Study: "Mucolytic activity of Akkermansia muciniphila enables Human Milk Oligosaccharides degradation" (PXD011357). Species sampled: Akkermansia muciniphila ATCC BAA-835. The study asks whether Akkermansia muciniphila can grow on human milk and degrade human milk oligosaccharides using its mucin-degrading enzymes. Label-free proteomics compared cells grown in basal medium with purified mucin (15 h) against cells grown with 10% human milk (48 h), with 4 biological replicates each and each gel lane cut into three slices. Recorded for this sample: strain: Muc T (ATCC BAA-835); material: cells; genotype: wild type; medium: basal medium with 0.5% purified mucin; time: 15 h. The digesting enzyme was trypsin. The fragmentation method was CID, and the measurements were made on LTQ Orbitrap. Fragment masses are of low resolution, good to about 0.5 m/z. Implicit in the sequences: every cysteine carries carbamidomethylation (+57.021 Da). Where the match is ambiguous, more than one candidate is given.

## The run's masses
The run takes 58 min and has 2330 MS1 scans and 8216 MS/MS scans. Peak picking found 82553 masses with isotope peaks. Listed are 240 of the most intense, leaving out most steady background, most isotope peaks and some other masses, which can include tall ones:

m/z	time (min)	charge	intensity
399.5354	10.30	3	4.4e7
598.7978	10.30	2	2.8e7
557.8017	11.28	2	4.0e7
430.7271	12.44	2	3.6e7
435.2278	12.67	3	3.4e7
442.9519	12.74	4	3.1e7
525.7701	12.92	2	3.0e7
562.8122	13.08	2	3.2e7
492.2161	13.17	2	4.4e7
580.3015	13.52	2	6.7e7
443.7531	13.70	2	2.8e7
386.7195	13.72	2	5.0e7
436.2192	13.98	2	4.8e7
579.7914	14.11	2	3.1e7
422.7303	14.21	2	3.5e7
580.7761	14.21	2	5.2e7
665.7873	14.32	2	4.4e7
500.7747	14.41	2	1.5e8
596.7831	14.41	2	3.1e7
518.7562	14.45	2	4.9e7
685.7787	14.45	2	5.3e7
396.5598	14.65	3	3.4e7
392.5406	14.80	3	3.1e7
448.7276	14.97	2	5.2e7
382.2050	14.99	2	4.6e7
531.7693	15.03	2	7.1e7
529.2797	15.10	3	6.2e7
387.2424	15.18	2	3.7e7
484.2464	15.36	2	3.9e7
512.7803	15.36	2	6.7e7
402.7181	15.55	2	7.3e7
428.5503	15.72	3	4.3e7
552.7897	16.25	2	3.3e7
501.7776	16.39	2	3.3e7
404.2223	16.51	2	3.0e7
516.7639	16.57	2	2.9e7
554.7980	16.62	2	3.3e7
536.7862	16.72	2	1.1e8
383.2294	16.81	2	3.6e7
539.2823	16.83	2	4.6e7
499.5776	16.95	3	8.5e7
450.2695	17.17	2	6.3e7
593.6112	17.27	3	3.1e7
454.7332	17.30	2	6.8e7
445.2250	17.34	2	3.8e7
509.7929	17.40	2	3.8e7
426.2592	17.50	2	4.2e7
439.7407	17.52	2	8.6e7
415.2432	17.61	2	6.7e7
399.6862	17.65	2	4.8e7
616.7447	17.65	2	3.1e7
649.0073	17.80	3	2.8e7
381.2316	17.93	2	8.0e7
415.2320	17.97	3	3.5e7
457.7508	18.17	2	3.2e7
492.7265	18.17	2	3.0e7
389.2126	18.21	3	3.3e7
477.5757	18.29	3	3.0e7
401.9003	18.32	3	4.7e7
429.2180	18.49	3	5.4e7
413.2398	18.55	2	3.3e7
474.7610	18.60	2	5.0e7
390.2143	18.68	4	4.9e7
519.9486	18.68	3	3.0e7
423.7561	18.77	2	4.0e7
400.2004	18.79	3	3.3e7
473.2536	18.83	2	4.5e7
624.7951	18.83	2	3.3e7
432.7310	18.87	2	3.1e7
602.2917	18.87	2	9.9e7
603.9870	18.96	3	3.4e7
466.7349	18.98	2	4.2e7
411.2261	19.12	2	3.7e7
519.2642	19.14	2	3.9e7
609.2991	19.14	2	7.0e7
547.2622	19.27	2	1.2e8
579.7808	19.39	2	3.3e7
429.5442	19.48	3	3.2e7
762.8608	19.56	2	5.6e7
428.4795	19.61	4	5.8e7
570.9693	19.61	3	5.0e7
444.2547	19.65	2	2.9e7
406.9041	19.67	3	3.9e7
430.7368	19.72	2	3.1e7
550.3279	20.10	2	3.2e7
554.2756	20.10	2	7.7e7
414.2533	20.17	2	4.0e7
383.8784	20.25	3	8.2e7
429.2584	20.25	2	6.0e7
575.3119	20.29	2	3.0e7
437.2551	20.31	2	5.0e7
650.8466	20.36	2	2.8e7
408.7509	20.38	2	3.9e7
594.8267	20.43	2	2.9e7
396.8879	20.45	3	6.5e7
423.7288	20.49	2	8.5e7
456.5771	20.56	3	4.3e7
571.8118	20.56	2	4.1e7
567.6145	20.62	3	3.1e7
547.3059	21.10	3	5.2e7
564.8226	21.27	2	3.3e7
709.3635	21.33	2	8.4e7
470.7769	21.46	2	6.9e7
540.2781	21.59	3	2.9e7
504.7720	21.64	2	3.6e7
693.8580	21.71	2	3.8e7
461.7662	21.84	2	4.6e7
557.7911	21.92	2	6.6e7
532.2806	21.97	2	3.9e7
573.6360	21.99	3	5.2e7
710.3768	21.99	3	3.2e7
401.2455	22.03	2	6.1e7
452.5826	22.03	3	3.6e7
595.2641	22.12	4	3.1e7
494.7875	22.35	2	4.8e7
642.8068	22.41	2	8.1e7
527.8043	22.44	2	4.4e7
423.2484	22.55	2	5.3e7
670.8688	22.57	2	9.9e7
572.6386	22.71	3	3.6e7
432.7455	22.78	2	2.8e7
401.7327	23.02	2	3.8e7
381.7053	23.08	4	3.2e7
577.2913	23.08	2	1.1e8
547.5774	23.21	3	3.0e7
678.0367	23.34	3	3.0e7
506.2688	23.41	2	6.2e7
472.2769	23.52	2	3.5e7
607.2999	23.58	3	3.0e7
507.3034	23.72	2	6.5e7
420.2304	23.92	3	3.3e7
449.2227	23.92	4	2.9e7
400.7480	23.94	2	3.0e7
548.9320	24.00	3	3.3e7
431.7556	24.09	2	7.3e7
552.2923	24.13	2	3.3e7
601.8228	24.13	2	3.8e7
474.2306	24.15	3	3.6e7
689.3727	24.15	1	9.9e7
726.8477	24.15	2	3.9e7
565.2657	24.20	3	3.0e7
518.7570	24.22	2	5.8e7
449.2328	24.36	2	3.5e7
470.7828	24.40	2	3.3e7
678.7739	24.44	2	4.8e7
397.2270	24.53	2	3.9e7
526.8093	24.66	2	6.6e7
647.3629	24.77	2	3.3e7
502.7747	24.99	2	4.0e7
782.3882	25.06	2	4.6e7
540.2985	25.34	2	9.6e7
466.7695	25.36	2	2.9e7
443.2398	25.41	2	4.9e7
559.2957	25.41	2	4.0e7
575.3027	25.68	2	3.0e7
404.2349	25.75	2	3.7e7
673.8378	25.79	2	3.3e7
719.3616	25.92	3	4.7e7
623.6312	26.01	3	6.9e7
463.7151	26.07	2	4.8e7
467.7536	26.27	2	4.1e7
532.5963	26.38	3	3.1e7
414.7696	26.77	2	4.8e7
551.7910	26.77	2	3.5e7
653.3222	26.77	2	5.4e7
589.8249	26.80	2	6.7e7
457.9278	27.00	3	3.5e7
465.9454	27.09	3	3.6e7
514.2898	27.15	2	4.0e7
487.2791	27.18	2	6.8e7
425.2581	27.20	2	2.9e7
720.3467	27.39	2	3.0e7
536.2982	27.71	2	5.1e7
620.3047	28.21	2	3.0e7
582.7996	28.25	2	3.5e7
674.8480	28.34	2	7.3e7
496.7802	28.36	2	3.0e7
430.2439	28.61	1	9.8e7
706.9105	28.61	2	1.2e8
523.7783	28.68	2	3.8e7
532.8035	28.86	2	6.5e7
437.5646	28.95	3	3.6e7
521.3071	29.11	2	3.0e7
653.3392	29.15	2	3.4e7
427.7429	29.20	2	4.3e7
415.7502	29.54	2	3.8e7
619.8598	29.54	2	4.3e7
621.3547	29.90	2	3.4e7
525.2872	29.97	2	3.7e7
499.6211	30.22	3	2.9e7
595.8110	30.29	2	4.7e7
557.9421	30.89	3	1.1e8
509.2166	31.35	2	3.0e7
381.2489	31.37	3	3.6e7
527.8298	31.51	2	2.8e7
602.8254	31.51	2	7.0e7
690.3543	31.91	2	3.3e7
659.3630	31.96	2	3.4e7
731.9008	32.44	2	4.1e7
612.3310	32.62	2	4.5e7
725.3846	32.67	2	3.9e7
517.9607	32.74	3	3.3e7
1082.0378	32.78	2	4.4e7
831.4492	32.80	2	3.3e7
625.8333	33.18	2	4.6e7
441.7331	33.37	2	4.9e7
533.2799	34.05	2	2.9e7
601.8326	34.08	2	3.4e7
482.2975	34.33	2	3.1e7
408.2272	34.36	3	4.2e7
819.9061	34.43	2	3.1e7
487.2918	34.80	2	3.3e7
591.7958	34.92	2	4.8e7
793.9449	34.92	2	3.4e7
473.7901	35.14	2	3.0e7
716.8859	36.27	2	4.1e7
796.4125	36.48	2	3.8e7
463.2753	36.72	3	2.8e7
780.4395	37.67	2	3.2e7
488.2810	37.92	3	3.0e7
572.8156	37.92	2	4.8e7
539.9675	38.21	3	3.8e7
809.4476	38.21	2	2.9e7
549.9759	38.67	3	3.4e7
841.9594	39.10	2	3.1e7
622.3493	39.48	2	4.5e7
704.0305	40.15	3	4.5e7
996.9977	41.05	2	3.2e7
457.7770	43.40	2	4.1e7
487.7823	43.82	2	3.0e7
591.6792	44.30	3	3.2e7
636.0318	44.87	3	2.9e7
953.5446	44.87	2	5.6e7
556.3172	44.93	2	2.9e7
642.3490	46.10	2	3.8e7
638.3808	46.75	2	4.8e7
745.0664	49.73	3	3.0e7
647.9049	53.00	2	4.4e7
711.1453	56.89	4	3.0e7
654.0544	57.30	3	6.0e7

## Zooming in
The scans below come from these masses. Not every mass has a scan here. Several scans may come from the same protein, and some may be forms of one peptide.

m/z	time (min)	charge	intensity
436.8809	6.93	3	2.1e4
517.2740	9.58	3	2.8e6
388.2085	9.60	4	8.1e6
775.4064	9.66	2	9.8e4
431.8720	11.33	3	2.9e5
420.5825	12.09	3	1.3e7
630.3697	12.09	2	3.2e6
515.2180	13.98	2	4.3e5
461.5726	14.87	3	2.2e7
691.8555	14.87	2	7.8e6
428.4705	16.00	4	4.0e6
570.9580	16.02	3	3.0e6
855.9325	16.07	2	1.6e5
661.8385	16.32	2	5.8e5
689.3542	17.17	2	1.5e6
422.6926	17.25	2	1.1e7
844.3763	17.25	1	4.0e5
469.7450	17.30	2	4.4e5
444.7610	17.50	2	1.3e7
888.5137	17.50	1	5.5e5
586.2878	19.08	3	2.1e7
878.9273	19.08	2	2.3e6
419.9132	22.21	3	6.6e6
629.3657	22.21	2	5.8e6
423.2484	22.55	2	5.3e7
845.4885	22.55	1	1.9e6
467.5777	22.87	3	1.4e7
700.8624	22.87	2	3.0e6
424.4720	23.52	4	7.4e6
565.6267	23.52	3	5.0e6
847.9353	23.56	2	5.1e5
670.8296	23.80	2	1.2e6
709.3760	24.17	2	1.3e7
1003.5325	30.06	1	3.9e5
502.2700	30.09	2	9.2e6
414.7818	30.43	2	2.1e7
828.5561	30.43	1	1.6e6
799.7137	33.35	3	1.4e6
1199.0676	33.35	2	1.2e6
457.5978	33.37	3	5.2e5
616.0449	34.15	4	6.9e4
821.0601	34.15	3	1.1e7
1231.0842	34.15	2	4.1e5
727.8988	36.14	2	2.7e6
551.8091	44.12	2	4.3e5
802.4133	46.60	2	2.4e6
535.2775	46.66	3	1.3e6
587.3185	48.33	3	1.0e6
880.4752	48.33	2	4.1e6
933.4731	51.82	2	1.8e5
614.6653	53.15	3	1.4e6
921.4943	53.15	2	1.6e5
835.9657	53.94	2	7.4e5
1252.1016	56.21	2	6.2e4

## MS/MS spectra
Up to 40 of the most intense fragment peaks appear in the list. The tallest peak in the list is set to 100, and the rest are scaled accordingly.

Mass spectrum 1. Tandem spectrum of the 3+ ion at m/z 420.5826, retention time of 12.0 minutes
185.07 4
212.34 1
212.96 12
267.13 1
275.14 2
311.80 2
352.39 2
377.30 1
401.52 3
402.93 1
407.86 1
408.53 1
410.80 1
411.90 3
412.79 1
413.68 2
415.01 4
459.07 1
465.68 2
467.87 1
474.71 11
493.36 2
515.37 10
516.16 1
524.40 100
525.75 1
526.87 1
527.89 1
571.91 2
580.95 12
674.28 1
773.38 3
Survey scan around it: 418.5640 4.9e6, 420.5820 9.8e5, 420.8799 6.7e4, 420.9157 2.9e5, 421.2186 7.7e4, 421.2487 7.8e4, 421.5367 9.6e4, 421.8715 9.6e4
Putative IDs:
1. VLVTVSDRDKK [confident, 99%]
Marked peaks:
* 185.07 = a2
* 212.96 = b2
* 474.71 = y8^2
* 493.36 = b9^2
* 515.37 = y9-H2O^2
* 524.40 = y9^2
* 580.95 = y10^2

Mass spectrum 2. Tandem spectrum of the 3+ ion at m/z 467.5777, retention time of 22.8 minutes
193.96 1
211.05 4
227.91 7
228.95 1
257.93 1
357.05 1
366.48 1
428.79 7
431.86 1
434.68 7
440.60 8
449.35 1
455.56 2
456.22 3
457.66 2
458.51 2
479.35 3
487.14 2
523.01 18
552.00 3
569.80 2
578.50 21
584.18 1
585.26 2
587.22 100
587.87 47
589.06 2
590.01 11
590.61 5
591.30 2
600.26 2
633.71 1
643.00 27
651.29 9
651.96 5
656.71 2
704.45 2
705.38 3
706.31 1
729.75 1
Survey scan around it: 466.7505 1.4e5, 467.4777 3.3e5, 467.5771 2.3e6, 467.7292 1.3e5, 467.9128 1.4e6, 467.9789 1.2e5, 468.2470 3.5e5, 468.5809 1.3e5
Putative IDs:
1. VQESPEWLKER [confident, 99%]
Marked peaks:
* 211.05 = b2-NH3
* 434.68 = y10^3
* 479.35 = y7^2
* 523.01 = y8^2
* 578.50 = y9-H2O^2
* 587.22 = y9^2
* 651.29 = y10^2

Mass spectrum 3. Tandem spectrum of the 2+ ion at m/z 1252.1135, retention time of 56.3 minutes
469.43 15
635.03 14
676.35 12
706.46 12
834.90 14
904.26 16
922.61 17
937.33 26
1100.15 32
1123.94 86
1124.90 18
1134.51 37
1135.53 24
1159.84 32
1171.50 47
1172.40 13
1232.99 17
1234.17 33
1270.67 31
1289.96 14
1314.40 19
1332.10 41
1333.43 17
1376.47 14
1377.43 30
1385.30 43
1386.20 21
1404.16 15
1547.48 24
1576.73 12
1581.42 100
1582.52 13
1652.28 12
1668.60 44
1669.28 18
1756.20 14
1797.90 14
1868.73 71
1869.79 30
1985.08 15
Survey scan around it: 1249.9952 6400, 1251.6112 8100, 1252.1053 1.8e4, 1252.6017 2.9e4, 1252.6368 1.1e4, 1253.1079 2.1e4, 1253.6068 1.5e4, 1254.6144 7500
Putative IDs:
1. FSGPFVAESPVDVAYNFQMELR [fairly confident, 90%]
Marked peaks:
* 635.03 = b6
* 676.35 = y5
* 706.46 = b7
* 834.90 = y14^2
* 904.26 = b9-H2O
* 937.33 = y7
* 1100.15 = y8
* 1171.50 = y9
* 1172.40 = y9 isotope
* 1270.67 = y10
* 1314.40 = b13-H2O
* 1385.30 = y11
* 1386.20 = y11 isotope
* 1581.42 = y13
* 1582.52 = y13 isotope
* 1668.60 = y14
* 1797.90 = y15
* 1868.73 = y16
* 1869.79 = y16 isotope

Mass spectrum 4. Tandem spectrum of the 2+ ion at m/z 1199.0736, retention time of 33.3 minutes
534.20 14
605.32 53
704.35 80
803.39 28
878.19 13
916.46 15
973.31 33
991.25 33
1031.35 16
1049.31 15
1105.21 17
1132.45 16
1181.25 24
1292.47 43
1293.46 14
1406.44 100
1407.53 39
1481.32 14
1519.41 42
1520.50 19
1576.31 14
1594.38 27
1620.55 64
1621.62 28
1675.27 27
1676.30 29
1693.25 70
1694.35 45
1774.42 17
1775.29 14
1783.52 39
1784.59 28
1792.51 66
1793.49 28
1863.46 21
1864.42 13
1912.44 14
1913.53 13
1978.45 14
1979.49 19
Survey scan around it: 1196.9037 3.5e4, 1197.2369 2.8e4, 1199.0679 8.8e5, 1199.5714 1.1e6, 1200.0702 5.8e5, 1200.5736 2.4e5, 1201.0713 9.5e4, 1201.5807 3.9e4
Putative IDs:
1. ALDGQEYTLNCTDLVVADQSGK [confident, 99%]
Marked peaks:
* 534.20 = y5
* 605.32 = y6
* 704.35 = y7
* 803.39 = y8
* 878.19 = b8
* 916.46 = y9
* 973.31 = b9-H2O
* 991.25 = b9
* 1031.35 = y10
* 1049.31 = y19^2
* 1105.21 = b10
* 1132.45 = y11
* 1292.47 = y12
* 1293.46 = y12 isotope
* 1406.44 = y13
* 1407.53 = y13 isotope
* 1481.32 = b13
* 1519.41 = y14
* 1520.50 = y14 isotope
* 1576.31 = b14-H2O
* 1594.38 = b14
* 1620.55 = y15
* 1621.62 = y15 isotope
* 1783.52 = y16
* 1784.59 = y16 isotope
* 1792.51 = b16
* 1793.49 = b16 isotope
* 1863.46 = b17
* 1864.42 = b17 isotope
* 1912.44 = y17
* 1913.53 = y17 isotope
* 1978.45 = b18
* 1979.49 = b18 isotope

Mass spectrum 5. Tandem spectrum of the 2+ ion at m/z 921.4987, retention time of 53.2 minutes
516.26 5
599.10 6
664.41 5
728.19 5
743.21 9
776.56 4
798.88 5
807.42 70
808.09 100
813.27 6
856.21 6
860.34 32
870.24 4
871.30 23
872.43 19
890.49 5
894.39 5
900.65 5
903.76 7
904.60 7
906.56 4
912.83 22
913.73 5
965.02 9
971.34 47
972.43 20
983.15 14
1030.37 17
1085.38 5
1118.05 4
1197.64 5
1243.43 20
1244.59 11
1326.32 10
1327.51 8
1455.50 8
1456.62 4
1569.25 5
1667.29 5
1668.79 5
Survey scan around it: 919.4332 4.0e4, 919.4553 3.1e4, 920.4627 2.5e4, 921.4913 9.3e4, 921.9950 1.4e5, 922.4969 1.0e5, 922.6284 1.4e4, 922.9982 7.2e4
Putative IDs:
1. LDLTRPCDLLEEIVR [confident, 99%]
Marked peaks:
* 516.26 = y4
* 599.10 = b5
* 728.19 = b12^2
* 807.42 = y13^2
* 856.21 = b7
* 871.30 = y7
* 971.34 = b8
* 972.43 = b8 isotope
* 1197.64 = b10
* 1243.43 = y10
* 1244.59 = y10 isotope
* 1326.32 = b11
* 1327.51 = b11 isotope
* 1455.50 = b12
* 1456.62 = b12 isotope

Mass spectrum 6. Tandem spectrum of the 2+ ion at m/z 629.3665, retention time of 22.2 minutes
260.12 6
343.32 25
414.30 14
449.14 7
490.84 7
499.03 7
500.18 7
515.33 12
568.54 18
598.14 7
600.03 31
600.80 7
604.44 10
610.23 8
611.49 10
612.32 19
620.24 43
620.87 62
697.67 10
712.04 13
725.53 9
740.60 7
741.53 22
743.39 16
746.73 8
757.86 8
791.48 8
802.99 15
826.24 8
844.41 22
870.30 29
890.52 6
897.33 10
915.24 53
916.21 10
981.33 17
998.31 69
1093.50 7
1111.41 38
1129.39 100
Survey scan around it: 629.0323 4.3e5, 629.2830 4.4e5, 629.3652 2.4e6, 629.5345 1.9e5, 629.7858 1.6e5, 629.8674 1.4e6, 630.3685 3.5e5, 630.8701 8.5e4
Putative IDs:
1. KMQEILTAPVK [confident, 99%]
Marked peaks:
* 260.12 = b2
* 343.32 = y3
* 414.30 = y4
* 490.84 = y9-H2O^2
* 499.03 = b4-H2O
* 500.18 = b4-NH3
* 515.33 = y5
* 610.23 = y6-H2O
* 612.32 = b5-H2O
* 620.24 = precursor-H2O^2
* 725.53 = b6-H2O
* 741.53 = y7
* 743.39 = b6
* 826.24 = b7-H2O
* 844.41 = b7
* 870.30 = y8
* 897.33 = b8-H2O
* 915.24 = b8
* 916.21 = b8 isotope
* 998.31 = y9
* 1093.50 = b10-H2O
* 1111.41 = b10
* 1129.39 = y10

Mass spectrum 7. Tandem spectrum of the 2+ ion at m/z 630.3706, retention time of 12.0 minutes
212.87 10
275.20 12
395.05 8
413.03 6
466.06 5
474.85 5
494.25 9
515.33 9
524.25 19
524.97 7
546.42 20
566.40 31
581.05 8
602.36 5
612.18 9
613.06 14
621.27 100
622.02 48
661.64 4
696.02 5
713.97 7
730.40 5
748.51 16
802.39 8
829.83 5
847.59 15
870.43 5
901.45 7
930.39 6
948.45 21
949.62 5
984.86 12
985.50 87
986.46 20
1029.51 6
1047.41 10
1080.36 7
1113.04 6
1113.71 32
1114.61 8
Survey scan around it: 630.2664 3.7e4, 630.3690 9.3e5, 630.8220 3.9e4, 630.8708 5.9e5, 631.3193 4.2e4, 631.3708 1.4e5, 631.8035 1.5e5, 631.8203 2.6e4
Same neutral mass as scan 1, at another charge and at about the same time. Recurring here: that scan's b2, y8^2, y9^2 and y10^2.
Putative IDs:
1. VLVTVSDRDKK [confident, 99%]
Marked peaks:
* 212.87 = b2
* 275.20 = y2
* 395.05 = b4-H2O
* 474.85 = y8^2
* 494.25 = b5-H2O
* 515.33 = y9-H2O^2
* 524.25 = y9^2
* 546.42 = y4
* 581.05 = y10^2
* 621.27 = precursor-H2O^2
* 730.40 = y6-H2O
* 748.51 = y6
* 847.59 = y7
* 870.43 = b8
* 930.39 = y8-H2O
* 948.45 = y8
* 949.62 = y8 isotope
* 985.50 = b9
* 986.46 = b9 isotope
* 1029.51 = y9-H2O
* 1047.41 = y9
* 1113.71 = b10
* 1114.61 = b10 isotope

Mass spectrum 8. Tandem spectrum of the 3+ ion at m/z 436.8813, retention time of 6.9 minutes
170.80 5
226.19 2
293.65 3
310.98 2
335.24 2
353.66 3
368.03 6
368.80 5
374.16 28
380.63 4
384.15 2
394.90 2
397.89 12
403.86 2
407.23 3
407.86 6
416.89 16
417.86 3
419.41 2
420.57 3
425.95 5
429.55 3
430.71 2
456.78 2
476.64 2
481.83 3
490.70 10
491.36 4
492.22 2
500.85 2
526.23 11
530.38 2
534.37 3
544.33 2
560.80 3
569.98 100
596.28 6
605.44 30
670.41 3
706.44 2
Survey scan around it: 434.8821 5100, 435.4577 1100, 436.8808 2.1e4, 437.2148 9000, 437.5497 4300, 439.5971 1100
Putative IDs:
1. VASAEQHPQADR [confident, 99%]
Marked peaks:
* 397.89 = y11-H2O^3
* 490.70 = y8^2
* 526.23 = y9^2
* 569.98 = y10^2
* 605.44 = y11^2

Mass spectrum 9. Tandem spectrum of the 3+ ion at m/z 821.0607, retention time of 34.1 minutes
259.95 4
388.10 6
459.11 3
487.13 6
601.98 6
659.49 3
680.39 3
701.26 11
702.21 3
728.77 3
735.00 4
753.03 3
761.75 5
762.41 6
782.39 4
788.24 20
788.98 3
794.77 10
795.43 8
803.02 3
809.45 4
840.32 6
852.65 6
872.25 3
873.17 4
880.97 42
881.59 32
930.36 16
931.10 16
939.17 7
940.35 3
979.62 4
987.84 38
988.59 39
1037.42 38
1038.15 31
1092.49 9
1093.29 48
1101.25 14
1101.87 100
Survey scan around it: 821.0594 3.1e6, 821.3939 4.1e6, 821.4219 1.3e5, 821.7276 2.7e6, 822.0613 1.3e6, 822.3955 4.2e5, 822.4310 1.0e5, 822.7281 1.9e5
Putative IDs:
1. VCQVDVGDGTLHQIVCGAQNYK [confident, 99%]
Marked peaks:
* 259.95 = b2
* 388.10 = b3
* 487.13 = b4
* 659.49 = y11^2
* 680.39 = y6
* 701.26 = b6
* 702.21 = b6 isotope
* 761.75 = b14^2
* 788.24 = y21^3
* 794.77 = y14^2
* 840.32 = y7
* 873.17 = b8
* 880.97 = y16^2
* 930.36 = b9 or y17^2
* 987.84 = y18^2
* 1037.42 = y19^2
* 1092.49 = y20-H2O^2
* 1101.87 = y20^2

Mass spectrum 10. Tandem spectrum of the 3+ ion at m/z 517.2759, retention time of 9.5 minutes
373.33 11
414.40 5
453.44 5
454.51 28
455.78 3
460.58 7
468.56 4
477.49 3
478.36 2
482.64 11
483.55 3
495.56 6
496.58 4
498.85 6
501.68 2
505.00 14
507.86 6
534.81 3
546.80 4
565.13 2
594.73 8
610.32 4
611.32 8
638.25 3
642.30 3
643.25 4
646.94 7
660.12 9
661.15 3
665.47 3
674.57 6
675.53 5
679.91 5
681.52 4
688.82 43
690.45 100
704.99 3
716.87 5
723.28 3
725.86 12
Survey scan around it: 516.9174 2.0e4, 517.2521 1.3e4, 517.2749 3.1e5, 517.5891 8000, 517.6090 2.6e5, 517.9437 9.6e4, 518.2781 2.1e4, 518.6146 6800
Relative to scan 8, the neutral mass is about 241.18 Da heavier. Moved by the same mass, divided by the ion's charge: that scan's y8^2 to 611.32 (y10^2 here), y10^2 to 690.45 (y12^2 here), y11^2 to 725.86 (y13^2 here).
Putative IDs:
1. VASAEQHPQADRLK [confident, 99%]
Marked peaks:
* 482.64 = y8^2
* 611.32 = y10^2
* 690.45 = y12^2
* 723.28 = b7
* 725.86 = y13^2

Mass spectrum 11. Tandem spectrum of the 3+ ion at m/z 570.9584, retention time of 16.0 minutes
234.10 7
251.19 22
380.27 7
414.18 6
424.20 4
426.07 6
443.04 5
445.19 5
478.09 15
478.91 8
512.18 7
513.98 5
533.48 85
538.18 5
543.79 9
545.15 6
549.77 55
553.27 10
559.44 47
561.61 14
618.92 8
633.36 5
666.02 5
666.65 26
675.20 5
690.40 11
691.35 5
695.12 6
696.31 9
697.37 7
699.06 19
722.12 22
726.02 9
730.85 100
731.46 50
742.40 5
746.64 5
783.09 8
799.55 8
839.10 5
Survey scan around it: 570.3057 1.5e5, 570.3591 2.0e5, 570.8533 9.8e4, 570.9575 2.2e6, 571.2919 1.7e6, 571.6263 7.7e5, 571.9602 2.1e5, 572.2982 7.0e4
Putative IDs:
1. LHEGRPNLGDM[Oxidation]ITNK [confident, 99%]
Marked peaks:
* 251.19 = b2
* 380.27 = b3
* 533.48 = y14^3
* 559.44 = y10^2
* 618.92 = b11^2
* 666.65 = y12^2 or b12-H2O^2
* 690.40 = b6
* 691.35 = b6 isotope
* 722.12 = y13-H2O^2
* 726.02 = b13^2
* 730.85 = y13^2
* 783.09 = b14^2
* 799.55 = y14^2

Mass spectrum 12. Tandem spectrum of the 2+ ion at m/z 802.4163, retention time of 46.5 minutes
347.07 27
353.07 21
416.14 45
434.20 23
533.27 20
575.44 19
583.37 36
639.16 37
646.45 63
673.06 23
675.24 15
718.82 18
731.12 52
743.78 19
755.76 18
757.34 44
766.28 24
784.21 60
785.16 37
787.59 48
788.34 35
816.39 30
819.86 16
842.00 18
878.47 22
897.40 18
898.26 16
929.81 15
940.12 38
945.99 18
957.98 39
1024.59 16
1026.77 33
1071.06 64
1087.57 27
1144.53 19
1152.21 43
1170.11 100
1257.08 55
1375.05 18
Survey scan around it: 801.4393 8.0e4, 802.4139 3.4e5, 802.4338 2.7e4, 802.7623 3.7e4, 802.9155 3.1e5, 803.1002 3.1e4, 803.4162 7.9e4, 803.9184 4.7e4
Putative IDs:
1. DIETDTLGILVSGDR [fairly confident, 90%]
Marked peaks:
* 347.07 = y3
* 434.20 = y4
* 533.27 = y5
* 646.45 = y6
* 675.24 = b6
* 788.34 = b7
* 816.39 = y8

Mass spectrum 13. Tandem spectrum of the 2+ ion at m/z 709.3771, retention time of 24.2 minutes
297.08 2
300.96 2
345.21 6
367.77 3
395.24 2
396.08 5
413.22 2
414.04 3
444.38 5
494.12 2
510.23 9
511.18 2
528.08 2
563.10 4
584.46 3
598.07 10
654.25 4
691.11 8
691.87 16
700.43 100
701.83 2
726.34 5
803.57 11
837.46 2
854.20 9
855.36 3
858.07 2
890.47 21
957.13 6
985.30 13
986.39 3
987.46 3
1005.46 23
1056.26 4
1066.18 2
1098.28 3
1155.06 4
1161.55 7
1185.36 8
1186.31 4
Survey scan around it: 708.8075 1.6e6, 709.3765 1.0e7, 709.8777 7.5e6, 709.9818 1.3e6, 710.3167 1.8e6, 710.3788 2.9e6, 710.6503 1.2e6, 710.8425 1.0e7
Putative IDs:
1. QQGVDSPYVVVAR [confident, 99%]
Marked peaks:
* 297.08 = b3-NH3
* 345.21 = y3
* 395.24 = b4-H2O
* 396.08 = b4-NH3
* 413.22 = b4
* 444.38 = y4
* 510.23 = b5-H2O
* 528.08 = b5
* 700.43 = precursor-H2O^2
* 803.57 = y7
* 890.47 = y8
* 1005.46 = y9
* 1161.55 = y11

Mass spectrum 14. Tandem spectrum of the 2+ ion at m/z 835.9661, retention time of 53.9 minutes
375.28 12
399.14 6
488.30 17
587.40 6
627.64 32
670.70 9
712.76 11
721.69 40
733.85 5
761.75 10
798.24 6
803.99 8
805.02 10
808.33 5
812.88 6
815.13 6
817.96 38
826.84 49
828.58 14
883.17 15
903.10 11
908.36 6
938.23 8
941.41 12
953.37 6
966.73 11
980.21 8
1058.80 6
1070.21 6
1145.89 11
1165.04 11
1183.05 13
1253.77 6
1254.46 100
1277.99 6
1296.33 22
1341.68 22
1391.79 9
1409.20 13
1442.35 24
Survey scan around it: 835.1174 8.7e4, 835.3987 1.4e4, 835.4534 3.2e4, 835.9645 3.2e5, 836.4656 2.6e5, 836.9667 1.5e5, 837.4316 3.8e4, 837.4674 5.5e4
Putative IDs: unknown

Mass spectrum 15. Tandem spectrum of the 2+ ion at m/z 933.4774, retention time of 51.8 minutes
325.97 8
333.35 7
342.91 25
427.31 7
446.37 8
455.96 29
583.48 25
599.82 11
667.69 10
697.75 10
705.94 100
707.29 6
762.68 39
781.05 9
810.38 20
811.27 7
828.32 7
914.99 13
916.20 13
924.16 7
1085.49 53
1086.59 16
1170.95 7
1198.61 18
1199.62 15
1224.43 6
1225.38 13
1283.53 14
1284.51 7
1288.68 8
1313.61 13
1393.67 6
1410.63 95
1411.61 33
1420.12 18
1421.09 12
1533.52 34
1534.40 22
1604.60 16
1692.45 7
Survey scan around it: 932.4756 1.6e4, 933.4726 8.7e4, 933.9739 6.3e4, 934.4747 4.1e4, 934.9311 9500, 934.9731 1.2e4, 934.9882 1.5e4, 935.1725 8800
Putative IDs: no peptide assigned

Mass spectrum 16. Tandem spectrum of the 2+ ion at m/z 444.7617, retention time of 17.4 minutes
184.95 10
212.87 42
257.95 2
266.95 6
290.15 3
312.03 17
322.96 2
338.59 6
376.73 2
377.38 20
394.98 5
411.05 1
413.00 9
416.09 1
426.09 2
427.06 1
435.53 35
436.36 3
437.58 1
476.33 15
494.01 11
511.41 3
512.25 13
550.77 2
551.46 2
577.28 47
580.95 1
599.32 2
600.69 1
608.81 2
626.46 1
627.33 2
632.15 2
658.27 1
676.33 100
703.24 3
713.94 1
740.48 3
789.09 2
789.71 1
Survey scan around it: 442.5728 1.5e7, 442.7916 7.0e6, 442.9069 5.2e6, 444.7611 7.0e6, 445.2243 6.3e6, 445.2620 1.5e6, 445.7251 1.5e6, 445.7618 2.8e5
Relative to scan 7, the neutral mass is about 371.22 Da lighter. The peaks in common include that scan's b2. Moved by the same mass, divided by the ion's charge: scan 7's y6 to 377.38 (y3 here), y7 to 476.33 (y4 here), y8 to 577.28 (y5 here), y9 to 676.33 (y6 here), y9^2 to 338.59 (y6^2 here).
Putative IDs:
1. VLVTVSDR [confident, 99%]
Marked peaks:
* 184.95 = a2
* 212.87 = b2
* 290.15 = y2
* 312.03 = b3
* 338.59 = y6^2
* 377.38 = y3
* 413.00 = b4
* 435.53 = precursor-H2O^2
* 476.33 = y4
* 512.25 = b5
* 577.28 = y5
* 599.32 = b6
* 676.33 = y6

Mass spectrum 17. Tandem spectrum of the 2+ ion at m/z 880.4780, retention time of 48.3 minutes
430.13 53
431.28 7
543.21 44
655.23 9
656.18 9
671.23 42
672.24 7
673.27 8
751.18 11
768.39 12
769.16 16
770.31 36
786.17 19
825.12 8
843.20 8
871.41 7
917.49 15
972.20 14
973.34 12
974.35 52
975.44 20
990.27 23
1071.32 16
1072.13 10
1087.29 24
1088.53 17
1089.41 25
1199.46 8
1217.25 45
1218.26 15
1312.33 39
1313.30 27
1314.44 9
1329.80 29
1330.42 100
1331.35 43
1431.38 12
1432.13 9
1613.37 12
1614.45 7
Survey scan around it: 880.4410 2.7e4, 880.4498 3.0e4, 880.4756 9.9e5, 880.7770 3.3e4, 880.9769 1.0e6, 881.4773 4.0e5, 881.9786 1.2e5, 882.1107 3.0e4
Putative IDs:
1. GATVTNELGFVQLPWK [confident, 99%]
Marked peaks:
* 430.13 = y3 or b5
* 543.21 = y4
* 655.23 = b7-H2O
* 656.18 = b7-NH3
* 671.23 = y5
* 672.24 = y5 isotope
* 673.27 = b7
* 768.39 = b8-H2O
* 769.16 = b8-NH3
* 770.31 = y6
* 786.17 = b8
* 825.12 = b9-H2O
* 843.20 = b9
* 871.41 = precursor-H2O^2
* 917.49 = y7
* 972.20 = b10-H2O
* 974.35 = y8
* 975.44 = y8 isotope
* 990.27 = b10
* 1071.32 = b11-H2O
* 1072.13 = b11-H2O isotope
* 1087.29 = y9
* 1089.41 = b11
* 1199.46 = b12-H2O or y10-NH3
* 1217.25 = b12
* 1218.26 = b12 isotope
* 1330.42 = y11 or b13
* 1431.38 = y12

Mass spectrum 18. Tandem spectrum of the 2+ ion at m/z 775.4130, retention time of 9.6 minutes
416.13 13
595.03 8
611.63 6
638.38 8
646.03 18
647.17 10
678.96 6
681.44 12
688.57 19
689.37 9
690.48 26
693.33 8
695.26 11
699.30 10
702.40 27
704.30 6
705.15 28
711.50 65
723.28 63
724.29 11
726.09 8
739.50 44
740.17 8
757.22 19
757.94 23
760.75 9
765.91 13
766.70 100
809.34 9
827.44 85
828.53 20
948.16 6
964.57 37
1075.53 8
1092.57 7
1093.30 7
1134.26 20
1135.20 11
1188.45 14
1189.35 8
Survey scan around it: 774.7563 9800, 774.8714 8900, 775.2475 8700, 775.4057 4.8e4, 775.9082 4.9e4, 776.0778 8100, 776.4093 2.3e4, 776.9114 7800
The same neutral mass as scan 10, in a different charge state and at about the same time. Recurring here: that scan's b7, y10^2, y12^2 and y13^2.
Putative IDs:
1. VASAEQHPQADRLK [confident, 99%]
Marked peaks:
* 416.13 = y3
* 611.63 = y10^2
* 646.03 = b12^2
* 681.44 = y12-H2O^2
* 690.48 = y12^2
* 695.26 = a7
* 702.40 = b13^2
* 705.15 = b7-H2O
* 723.28 = b7
* 724.29 = b7 isotope
* 726.09 = y13^2
* 766.70 = precursor-H2O^2
* 809.34 = y7-H2O
* 827.44 = y7
* 828.53 = y7 isotope
* 948.16 = b9
* 964.57 = y8
* 1075.53 = y9-NH3
* 1092.57 = y9
* 1134.26 = b11
* 1135.20 = b11 isotope

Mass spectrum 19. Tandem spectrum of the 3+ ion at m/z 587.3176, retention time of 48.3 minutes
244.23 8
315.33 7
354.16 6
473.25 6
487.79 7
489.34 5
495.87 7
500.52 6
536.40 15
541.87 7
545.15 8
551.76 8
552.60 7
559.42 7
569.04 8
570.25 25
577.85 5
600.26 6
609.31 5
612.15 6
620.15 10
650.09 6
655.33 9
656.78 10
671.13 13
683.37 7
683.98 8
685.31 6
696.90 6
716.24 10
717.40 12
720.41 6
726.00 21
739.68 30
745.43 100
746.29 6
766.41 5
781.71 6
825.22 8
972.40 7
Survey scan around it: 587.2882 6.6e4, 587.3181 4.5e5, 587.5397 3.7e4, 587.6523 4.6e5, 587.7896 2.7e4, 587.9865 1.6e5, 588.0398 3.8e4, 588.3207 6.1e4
Putative IDs:
1. GATVTNELGFVQLPWK [fairly confident, 90%]
Marked peaks:
* 487.79 = y8^2
* 495.87 = b10^2
* 536.40 = b11-H2O^2
* 655.33 = b7-H2O
* 656.78 = b13-H2O^2 or y11-H2O^2
* 671.13 = y5
* 716.24 = y12^2

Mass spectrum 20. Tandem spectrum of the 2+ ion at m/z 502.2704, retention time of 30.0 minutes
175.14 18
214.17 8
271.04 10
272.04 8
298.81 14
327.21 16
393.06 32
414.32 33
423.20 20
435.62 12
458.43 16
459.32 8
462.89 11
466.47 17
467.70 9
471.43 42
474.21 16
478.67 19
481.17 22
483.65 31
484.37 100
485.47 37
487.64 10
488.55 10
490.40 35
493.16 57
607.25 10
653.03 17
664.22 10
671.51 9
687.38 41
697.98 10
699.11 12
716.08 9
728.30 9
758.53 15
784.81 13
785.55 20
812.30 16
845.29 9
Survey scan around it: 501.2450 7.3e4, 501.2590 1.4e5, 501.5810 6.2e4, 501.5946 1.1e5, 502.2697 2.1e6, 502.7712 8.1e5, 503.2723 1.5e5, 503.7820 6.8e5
Putative IDs:
1. GTSAWNVLR [confident, 99%]
Marked peaks:
* 175.14 = y1
* 423.20 = y7^2
* 493.16 = precursor-H2O^2
* 687.38 = y5
* 758.53 = y6
* 845.29 = y7

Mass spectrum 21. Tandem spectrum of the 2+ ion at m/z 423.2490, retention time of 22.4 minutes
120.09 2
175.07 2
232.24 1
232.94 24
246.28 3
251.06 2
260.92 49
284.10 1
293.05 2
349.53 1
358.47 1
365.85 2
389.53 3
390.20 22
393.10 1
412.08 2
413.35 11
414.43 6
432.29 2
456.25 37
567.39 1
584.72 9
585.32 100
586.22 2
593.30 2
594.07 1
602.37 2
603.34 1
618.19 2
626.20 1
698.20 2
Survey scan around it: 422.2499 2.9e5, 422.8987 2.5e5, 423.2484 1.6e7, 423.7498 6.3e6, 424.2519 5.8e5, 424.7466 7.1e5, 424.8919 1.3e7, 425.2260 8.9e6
Putative IDs:
1. FIEPIAR [fairly confident, 95%]
Marked peaks:
* 175.07 = y1
* 232.94 = a2
* 246.28 = y2
* 390.20 = b3
* 456.25 = y4
* 585.32 = y5
* 586.22 = y5 isotope

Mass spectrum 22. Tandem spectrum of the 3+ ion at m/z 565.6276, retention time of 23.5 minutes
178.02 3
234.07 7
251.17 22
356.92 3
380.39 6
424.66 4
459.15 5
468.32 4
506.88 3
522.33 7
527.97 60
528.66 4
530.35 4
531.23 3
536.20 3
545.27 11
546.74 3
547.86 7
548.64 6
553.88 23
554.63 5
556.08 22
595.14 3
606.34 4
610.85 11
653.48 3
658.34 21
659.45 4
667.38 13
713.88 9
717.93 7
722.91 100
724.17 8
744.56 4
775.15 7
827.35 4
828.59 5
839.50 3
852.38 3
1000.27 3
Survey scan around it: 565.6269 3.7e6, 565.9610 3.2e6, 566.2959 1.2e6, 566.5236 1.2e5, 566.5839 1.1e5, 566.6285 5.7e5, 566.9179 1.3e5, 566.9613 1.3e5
Relative to scan 11, this peptide measures about 15.99 Da lighter. Recurring here: that scan's b2 and b3. Shifted by that mass, divided by the ion's charge: scan 11's b11^2 to 610.85, b13^2 to 717.93, b14^2 to 775.15, y13^2 to 722.91, y14^3 to 527.97.
Putative IDs:
1. LHEGRPNLGDMITNK [confident, 99%]
Marked peaks:
* 251.17 = b2
* 380.39 = b3
* 527.97 = y14^3
* 545.27 = b10^2
* 606.34 = y5
* 610.85 = b11^2
* 658.34 = y12^2 or b12-H2O^2
* 667.38 = b12^2
* 713.88 = y13-H2O^2
* 717.93 = b13^2
* 722.91 = y13^2
* 775.15 = b14^2

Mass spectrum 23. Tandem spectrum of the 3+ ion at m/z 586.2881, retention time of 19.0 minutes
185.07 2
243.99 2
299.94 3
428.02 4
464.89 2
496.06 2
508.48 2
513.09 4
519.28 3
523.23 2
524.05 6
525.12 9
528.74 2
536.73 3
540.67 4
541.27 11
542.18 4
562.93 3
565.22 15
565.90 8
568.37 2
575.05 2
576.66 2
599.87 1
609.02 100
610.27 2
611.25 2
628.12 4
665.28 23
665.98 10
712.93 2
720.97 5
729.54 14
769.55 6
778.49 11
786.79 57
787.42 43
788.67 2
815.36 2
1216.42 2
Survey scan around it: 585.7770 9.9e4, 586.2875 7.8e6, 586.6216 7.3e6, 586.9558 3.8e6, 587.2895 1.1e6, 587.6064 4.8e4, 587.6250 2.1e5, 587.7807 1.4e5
Putative IDs:
1. ALDQISGGSISHEEGTR [confident, 99%]
Marked peaks:
* 299.94 = b3
* 428.02 = b4
* 508.48 = y9^2
* 513.09 = a5
* 524.05 = b5-NH3
* 525.12 = y15^3
* 536.73 = y10^2
* 541.27 = b5
* 542.18 = b5 isotope
* 565.22 = y11^2
* 609.02 = y12^2
* 610.27 = b6-H2O
* 628.12 = b6
* 665.28 = y13^2
* 729.54 = y14^2
* 786.79 = y15^2
* 1216.42 = y12

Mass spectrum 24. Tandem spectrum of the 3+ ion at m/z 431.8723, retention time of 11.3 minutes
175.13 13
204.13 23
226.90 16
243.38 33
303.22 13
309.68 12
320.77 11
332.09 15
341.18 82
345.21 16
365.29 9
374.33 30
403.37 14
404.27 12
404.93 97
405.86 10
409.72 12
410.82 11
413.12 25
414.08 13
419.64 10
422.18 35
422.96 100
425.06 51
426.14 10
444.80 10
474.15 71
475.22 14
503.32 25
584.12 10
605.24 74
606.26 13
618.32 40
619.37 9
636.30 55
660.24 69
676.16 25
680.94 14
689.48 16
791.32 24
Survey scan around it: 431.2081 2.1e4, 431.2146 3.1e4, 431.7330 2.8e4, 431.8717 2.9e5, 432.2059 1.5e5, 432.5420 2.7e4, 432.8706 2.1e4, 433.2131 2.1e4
Putative IDs:
1. RMDAMADEAKR [confident, 99%]
Marked peaks:
* 175.13 = y1
* 303.22 = y2
* 309.68 = y5^2
* 345.21 = y6^2
* 374.33 = y3
* 474.15 = b4
* 475.22 = b4 isotope
* 503.32 = y4
* 605.24 = b5
* 606.26 = b5 isotope
* 618.32 = y5
* 619.37 = y5 isotope
* 676.16 = b6
* 689.48 = y6
* 791.32 = b7

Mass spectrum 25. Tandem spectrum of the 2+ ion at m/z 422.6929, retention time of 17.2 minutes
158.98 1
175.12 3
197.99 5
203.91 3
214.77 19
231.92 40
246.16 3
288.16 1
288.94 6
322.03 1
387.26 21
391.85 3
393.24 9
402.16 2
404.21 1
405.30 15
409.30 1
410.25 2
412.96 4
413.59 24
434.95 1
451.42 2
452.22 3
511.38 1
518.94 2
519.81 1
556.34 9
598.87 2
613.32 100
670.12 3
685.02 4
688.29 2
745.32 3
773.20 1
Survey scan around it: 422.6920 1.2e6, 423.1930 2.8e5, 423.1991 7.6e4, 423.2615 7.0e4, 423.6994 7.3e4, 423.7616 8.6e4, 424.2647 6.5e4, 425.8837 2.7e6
Putative IDs:
1. ACGYFAR [confident, 99%]
Marked peaks:
* 175.12 = y1
* 203.91 = a2
* 231.92 = b2
* 246.16 = y2
* 288.94 = b3
* 387.26 = y6^2
* 393.24 = y3
* 413.59 = precursor-H2O^2
* 452.22 = b4
* 556.34 = y4
* 613.32 = y5
* 670.12 = b6

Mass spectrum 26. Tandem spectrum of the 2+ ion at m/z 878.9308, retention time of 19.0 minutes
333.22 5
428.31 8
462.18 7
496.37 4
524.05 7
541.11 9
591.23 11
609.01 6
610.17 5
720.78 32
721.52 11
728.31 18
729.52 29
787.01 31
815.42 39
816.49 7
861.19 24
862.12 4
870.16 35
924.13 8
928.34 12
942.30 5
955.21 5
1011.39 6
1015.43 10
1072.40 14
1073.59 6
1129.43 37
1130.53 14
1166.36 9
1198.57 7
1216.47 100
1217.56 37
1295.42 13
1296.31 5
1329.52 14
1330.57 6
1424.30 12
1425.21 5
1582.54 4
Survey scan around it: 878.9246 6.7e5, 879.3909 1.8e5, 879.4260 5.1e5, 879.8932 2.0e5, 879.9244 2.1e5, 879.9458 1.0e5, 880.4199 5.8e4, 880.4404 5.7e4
Same neutral mass as scan 23, in a different charge state and at about the same time. The peaks in common include scan 23's b4, b5, y12, y14^2 and y15^2.
Putative IDs:
1. ALDQISGGSISHEEGTR [confident, 99%]
Marked peaks:
* 333.22 = y3
* 428.31 = b4
* 462.18 = y4
* 524.05 = b5-NH3
* 541.11 = b5
* 591.23 = y5
* 728.31 = y6
* 729.52 = y14^2
* 787.01 = y15^2
* 815.42 = y7
* 816.49 = y7 isotope
* 870.16 = precursor-H2O^2
* 928.34 = y8
* 942.30 = b10
* 1011.39 = b11-H2O
* 1015.43 = y9
* 1072.40 = y10
* 1073.59 = y10 isotope
* 1129.43 = y11
* 1130.53 = y11 isotope
* 1166.36 = b12
* 1198.57 = y12-H2O
* 1216.47 = y12
* 1217.56 = y12 isotope
* 1295.42 = b13
* 1296.31 = b13 isotope
* 1329.52 = y13
* 1330.57 = y13 isotope
* 1582.54 = b16

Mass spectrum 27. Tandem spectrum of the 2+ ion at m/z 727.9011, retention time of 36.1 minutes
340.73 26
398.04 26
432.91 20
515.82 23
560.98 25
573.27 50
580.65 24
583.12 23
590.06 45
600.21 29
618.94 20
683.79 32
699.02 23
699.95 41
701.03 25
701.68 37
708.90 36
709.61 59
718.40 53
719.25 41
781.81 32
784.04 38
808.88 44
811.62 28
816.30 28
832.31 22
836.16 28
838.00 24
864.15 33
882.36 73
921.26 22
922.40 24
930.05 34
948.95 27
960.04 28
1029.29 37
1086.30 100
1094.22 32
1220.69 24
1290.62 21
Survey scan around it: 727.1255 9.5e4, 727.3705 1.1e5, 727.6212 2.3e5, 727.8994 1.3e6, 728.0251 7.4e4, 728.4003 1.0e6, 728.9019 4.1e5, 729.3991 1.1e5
Putative IDs:
1. LAALGFYETQTIK [confident, 99%]
Marked peaks:
* 398.04 = a5
* 573.27 = b6
* 590.06 = y5
* 600.21 = y10^2
* 718.40 = precursor-H2O^2
* 882.36 = y7
* 1029.29 = y8
* 1086.30 = y9
* 1094.22 = b10
* 1290.62 = b12-H2O

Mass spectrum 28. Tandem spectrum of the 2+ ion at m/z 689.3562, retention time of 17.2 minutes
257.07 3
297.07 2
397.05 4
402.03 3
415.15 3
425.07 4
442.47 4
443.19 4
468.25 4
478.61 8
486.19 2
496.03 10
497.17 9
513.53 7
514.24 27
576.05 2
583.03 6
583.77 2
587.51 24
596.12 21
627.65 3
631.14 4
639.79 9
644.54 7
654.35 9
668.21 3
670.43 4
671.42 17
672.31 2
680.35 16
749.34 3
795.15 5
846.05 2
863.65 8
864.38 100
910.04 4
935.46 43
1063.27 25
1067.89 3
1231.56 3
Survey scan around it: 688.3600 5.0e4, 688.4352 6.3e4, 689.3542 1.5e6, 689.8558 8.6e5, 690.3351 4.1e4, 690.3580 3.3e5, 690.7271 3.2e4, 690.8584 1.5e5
Putative IDs:
1. VSQQAPLADGTYK [confident, 99%]
Marked peaks:
* 297.07 = b3-H2O
* 415.15 = a4
* 425.07 = b4-H2O
* 443.19 = b4
* 468.25 = y4
* 486.19 = a5
* 496.03 = b5-H2O
* 514.24 = b5
* 583.03 = y5
* 587.51 = y11-H2O^2
* 596.12 = y11^2
* 639.79 = y12^2
* 654.35 = y6
* 680.35 = precursor-H2O^2
* 749.34 = y7-H2O
* 864.38 = y8
* 935.46 = y9
* 1063.27 = y10
* 1231.56 = b12

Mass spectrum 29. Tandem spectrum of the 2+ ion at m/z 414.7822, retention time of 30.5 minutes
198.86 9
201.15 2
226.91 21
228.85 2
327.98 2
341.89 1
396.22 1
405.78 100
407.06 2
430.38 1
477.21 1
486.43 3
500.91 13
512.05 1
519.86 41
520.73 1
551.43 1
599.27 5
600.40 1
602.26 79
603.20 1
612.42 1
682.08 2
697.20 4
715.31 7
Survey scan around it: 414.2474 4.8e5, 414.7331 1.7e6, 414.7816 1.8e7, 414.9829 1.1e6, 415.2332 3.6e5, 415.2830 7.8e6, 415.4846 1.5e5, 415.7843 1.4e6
Putative IDs:
1. ILTALGLK [confident, 99%]
Marked peaks:
* 198.86 = a2
* 226.91 = b2
* 327.98 = b3
* 405.78 = precursor-H2O^2
* 500.91 = y5
* 602.26 = y6
* 603.20 = y6 isotope
* 682.08 = b7
* 697.20 = y7-H2O
* 715.31 = y7

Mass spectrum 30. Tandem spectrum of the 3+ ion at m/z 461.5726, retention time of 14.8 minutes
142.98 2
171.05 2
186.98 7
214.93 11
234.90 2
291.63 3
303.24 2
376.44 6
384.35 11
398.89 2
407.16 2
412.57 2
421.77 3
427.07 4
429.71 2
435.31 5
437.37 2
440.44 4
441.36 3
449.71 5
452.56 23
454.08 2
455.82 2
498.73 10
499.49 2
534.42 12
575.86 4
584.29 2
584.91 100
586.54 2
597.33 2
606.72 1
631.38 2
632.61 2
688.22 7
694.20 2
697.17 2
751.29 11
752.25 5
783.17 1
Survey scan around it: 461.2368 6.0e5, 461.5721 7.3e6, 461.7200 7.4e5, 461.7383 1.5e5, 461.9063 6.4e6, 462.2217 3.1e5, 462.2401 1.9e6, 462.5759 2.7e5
Putative IDs:
1. TLTAAEVDAAHQR [confident, 99%]
Marked peaks:
* 214.93 = b2
* 291.63 = y5^2
* 384.35 = y11-H2O^3
* 498.73 = y9^2
* 534.42 = y10^2
* 584.91 = y11^2
* 697.17 = y6

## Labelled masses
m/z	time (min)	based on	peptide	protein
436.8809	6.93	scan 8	VASAEQHPQADR	pheT
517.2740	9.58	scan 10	VASAEQHPQADRLK	pheT
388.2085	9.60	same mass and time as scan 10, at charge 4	VASAEQHPQADRLK	pheT
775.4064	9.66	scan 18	VASAEQHPQADRLK	pheT
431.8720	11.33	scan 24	RMDAMADEAKR	Uncharacterized protein (B2UNT0)
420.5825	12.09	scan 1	VLVTVSDRDKK	carB
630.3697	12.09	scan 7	VLVTVSDRDKK	carB
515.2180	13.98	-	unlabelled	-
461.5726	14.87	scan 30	TLTAAEVDAAHQR	pheT
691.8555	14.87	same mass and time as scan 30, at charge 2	TLTAAEVDAAHQR	pheT
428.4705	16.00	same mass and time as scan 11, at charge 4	LHEGRPNLGDM[Oxidation]ITNK	carB
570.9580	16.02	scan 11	LHEGRPNLGDM[Oxidation]ITNK	carB
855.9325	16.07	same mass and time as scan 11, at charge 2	LHEGRPNLGDM[Oxidation]ITNK	carB
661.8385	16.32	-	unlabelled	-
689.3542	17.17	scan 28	VSQQAPLADGTYK	Uncharacterized protein (B2UNT0)
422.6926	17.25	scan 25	ACGYFAR	pheT
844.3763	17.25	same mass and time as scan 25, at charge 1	ACGYFAR	pheT
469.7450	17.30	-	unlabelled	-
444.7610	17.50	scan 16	VLVTVSDR	carB
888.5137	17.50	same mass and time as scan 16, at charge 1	VLVTVSDR	carB
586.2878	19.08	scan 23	ALDQISGGSISHEEGTR	pheT
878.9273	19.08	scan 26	ALDQISGGSISHEEGTR	pheT
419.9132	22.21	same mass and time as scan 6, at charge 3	KMQEILTAPVK	pheT
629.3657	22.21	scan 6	KMQEILTAPVK	pheT
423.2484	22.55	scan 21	FIEPIAR	carB
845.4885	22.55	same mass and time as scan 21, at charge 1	FIEPIAR	carB
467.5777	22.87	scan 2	VQESPEWLKER	pheT
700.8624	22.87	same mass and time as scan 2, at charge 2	VQESPEWLKER	pheT
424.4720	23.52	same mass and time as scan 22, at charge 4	LHEGRPNLGDMITNK	carB
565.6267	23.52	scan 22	LHEGRPNLGDMITNK	carB
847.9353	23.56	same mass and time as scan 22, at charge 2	LHEGRPNLGDMITNK	carB
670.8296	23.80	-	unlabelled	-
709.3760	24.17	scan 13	QQGVDSPYVVVAR	pheT
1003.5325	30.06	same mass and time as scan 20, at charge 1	GTSAWNVLR	pheT
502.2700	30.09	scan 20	GTSAWNVLR	pheT
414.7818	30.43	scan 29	ILTALGLK	pheT
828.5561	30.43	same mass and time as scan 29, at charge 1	ILTALGLK	pheT
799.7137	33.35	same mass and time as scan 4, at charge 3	ALDGQEYTLNCTDLVVADQSGK	pheT
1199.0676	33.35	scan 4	ALDGQEYTLNCTDLVVADQSGK	pheT
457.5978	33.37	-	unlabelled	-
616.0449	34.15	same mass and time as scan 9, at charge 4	VCQVDVGDGTLHQIVCGAQNYK	pheT
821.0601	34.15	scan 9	VCQVDVGDGTLHQIVCGAQNYK	pheT
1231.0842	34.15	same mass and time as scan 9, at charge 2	VCQVDVGDGTLHQIVCGAQNYK	pheT
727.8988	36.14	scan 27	LAALGFYETQTIK	pheT
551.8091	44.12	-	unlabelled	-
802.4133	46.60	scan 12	DIETDTLGILVSGDR	pheT
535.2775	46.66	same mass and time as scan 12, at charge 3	DIETDTLGILVSGDR	pheT
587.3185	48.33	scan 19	GATVTNELGFVQLPWK	pheT
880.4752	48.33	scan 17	GATVTNELGFVQLPWK	pheT
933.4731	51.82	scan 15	unlabelled	-
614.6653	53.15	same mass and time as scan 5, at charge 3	LDLTRPCDLLEEIVR	pheT
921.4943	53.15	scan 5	LDLTRPCDLLEEIVR	pheT
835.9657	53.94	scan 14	unlabelled	-
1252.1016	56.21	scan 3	FSGPFVAESPVDVAYNFQMELR	pheT

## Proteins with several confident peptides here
- Scans 1, 7, 11, 16, 21 and 22: 4 peptides of Carbamoyl phosphate synthase large chain (carB, B2UPH5). These scans cover residues 937-954 and 986-1000 of its 1064 residues.
- Scans 2, 3, 4, 5, 6, 8, 9, 10, 12, 13, 17, 18, 19, 20, 23, 25, 26, 27, 29 and 30: 17 peptides of Phenylalanine--tRNA ligase beta subunit (pheT, B2UP38). These scans cover residues 38-86, 227-237, 289-310, 364-372, 428-468, 484-498, 509-530, 533-545, 629-643, 697-703, 727-737 and 812-824 of its 839 residues.
- Scans 24 and 28: 2 peptides of Uncharacterized protein (Amuc_1985, B2UNT0). These scans cover residues 213-225 and 518-528 of its 848 residues.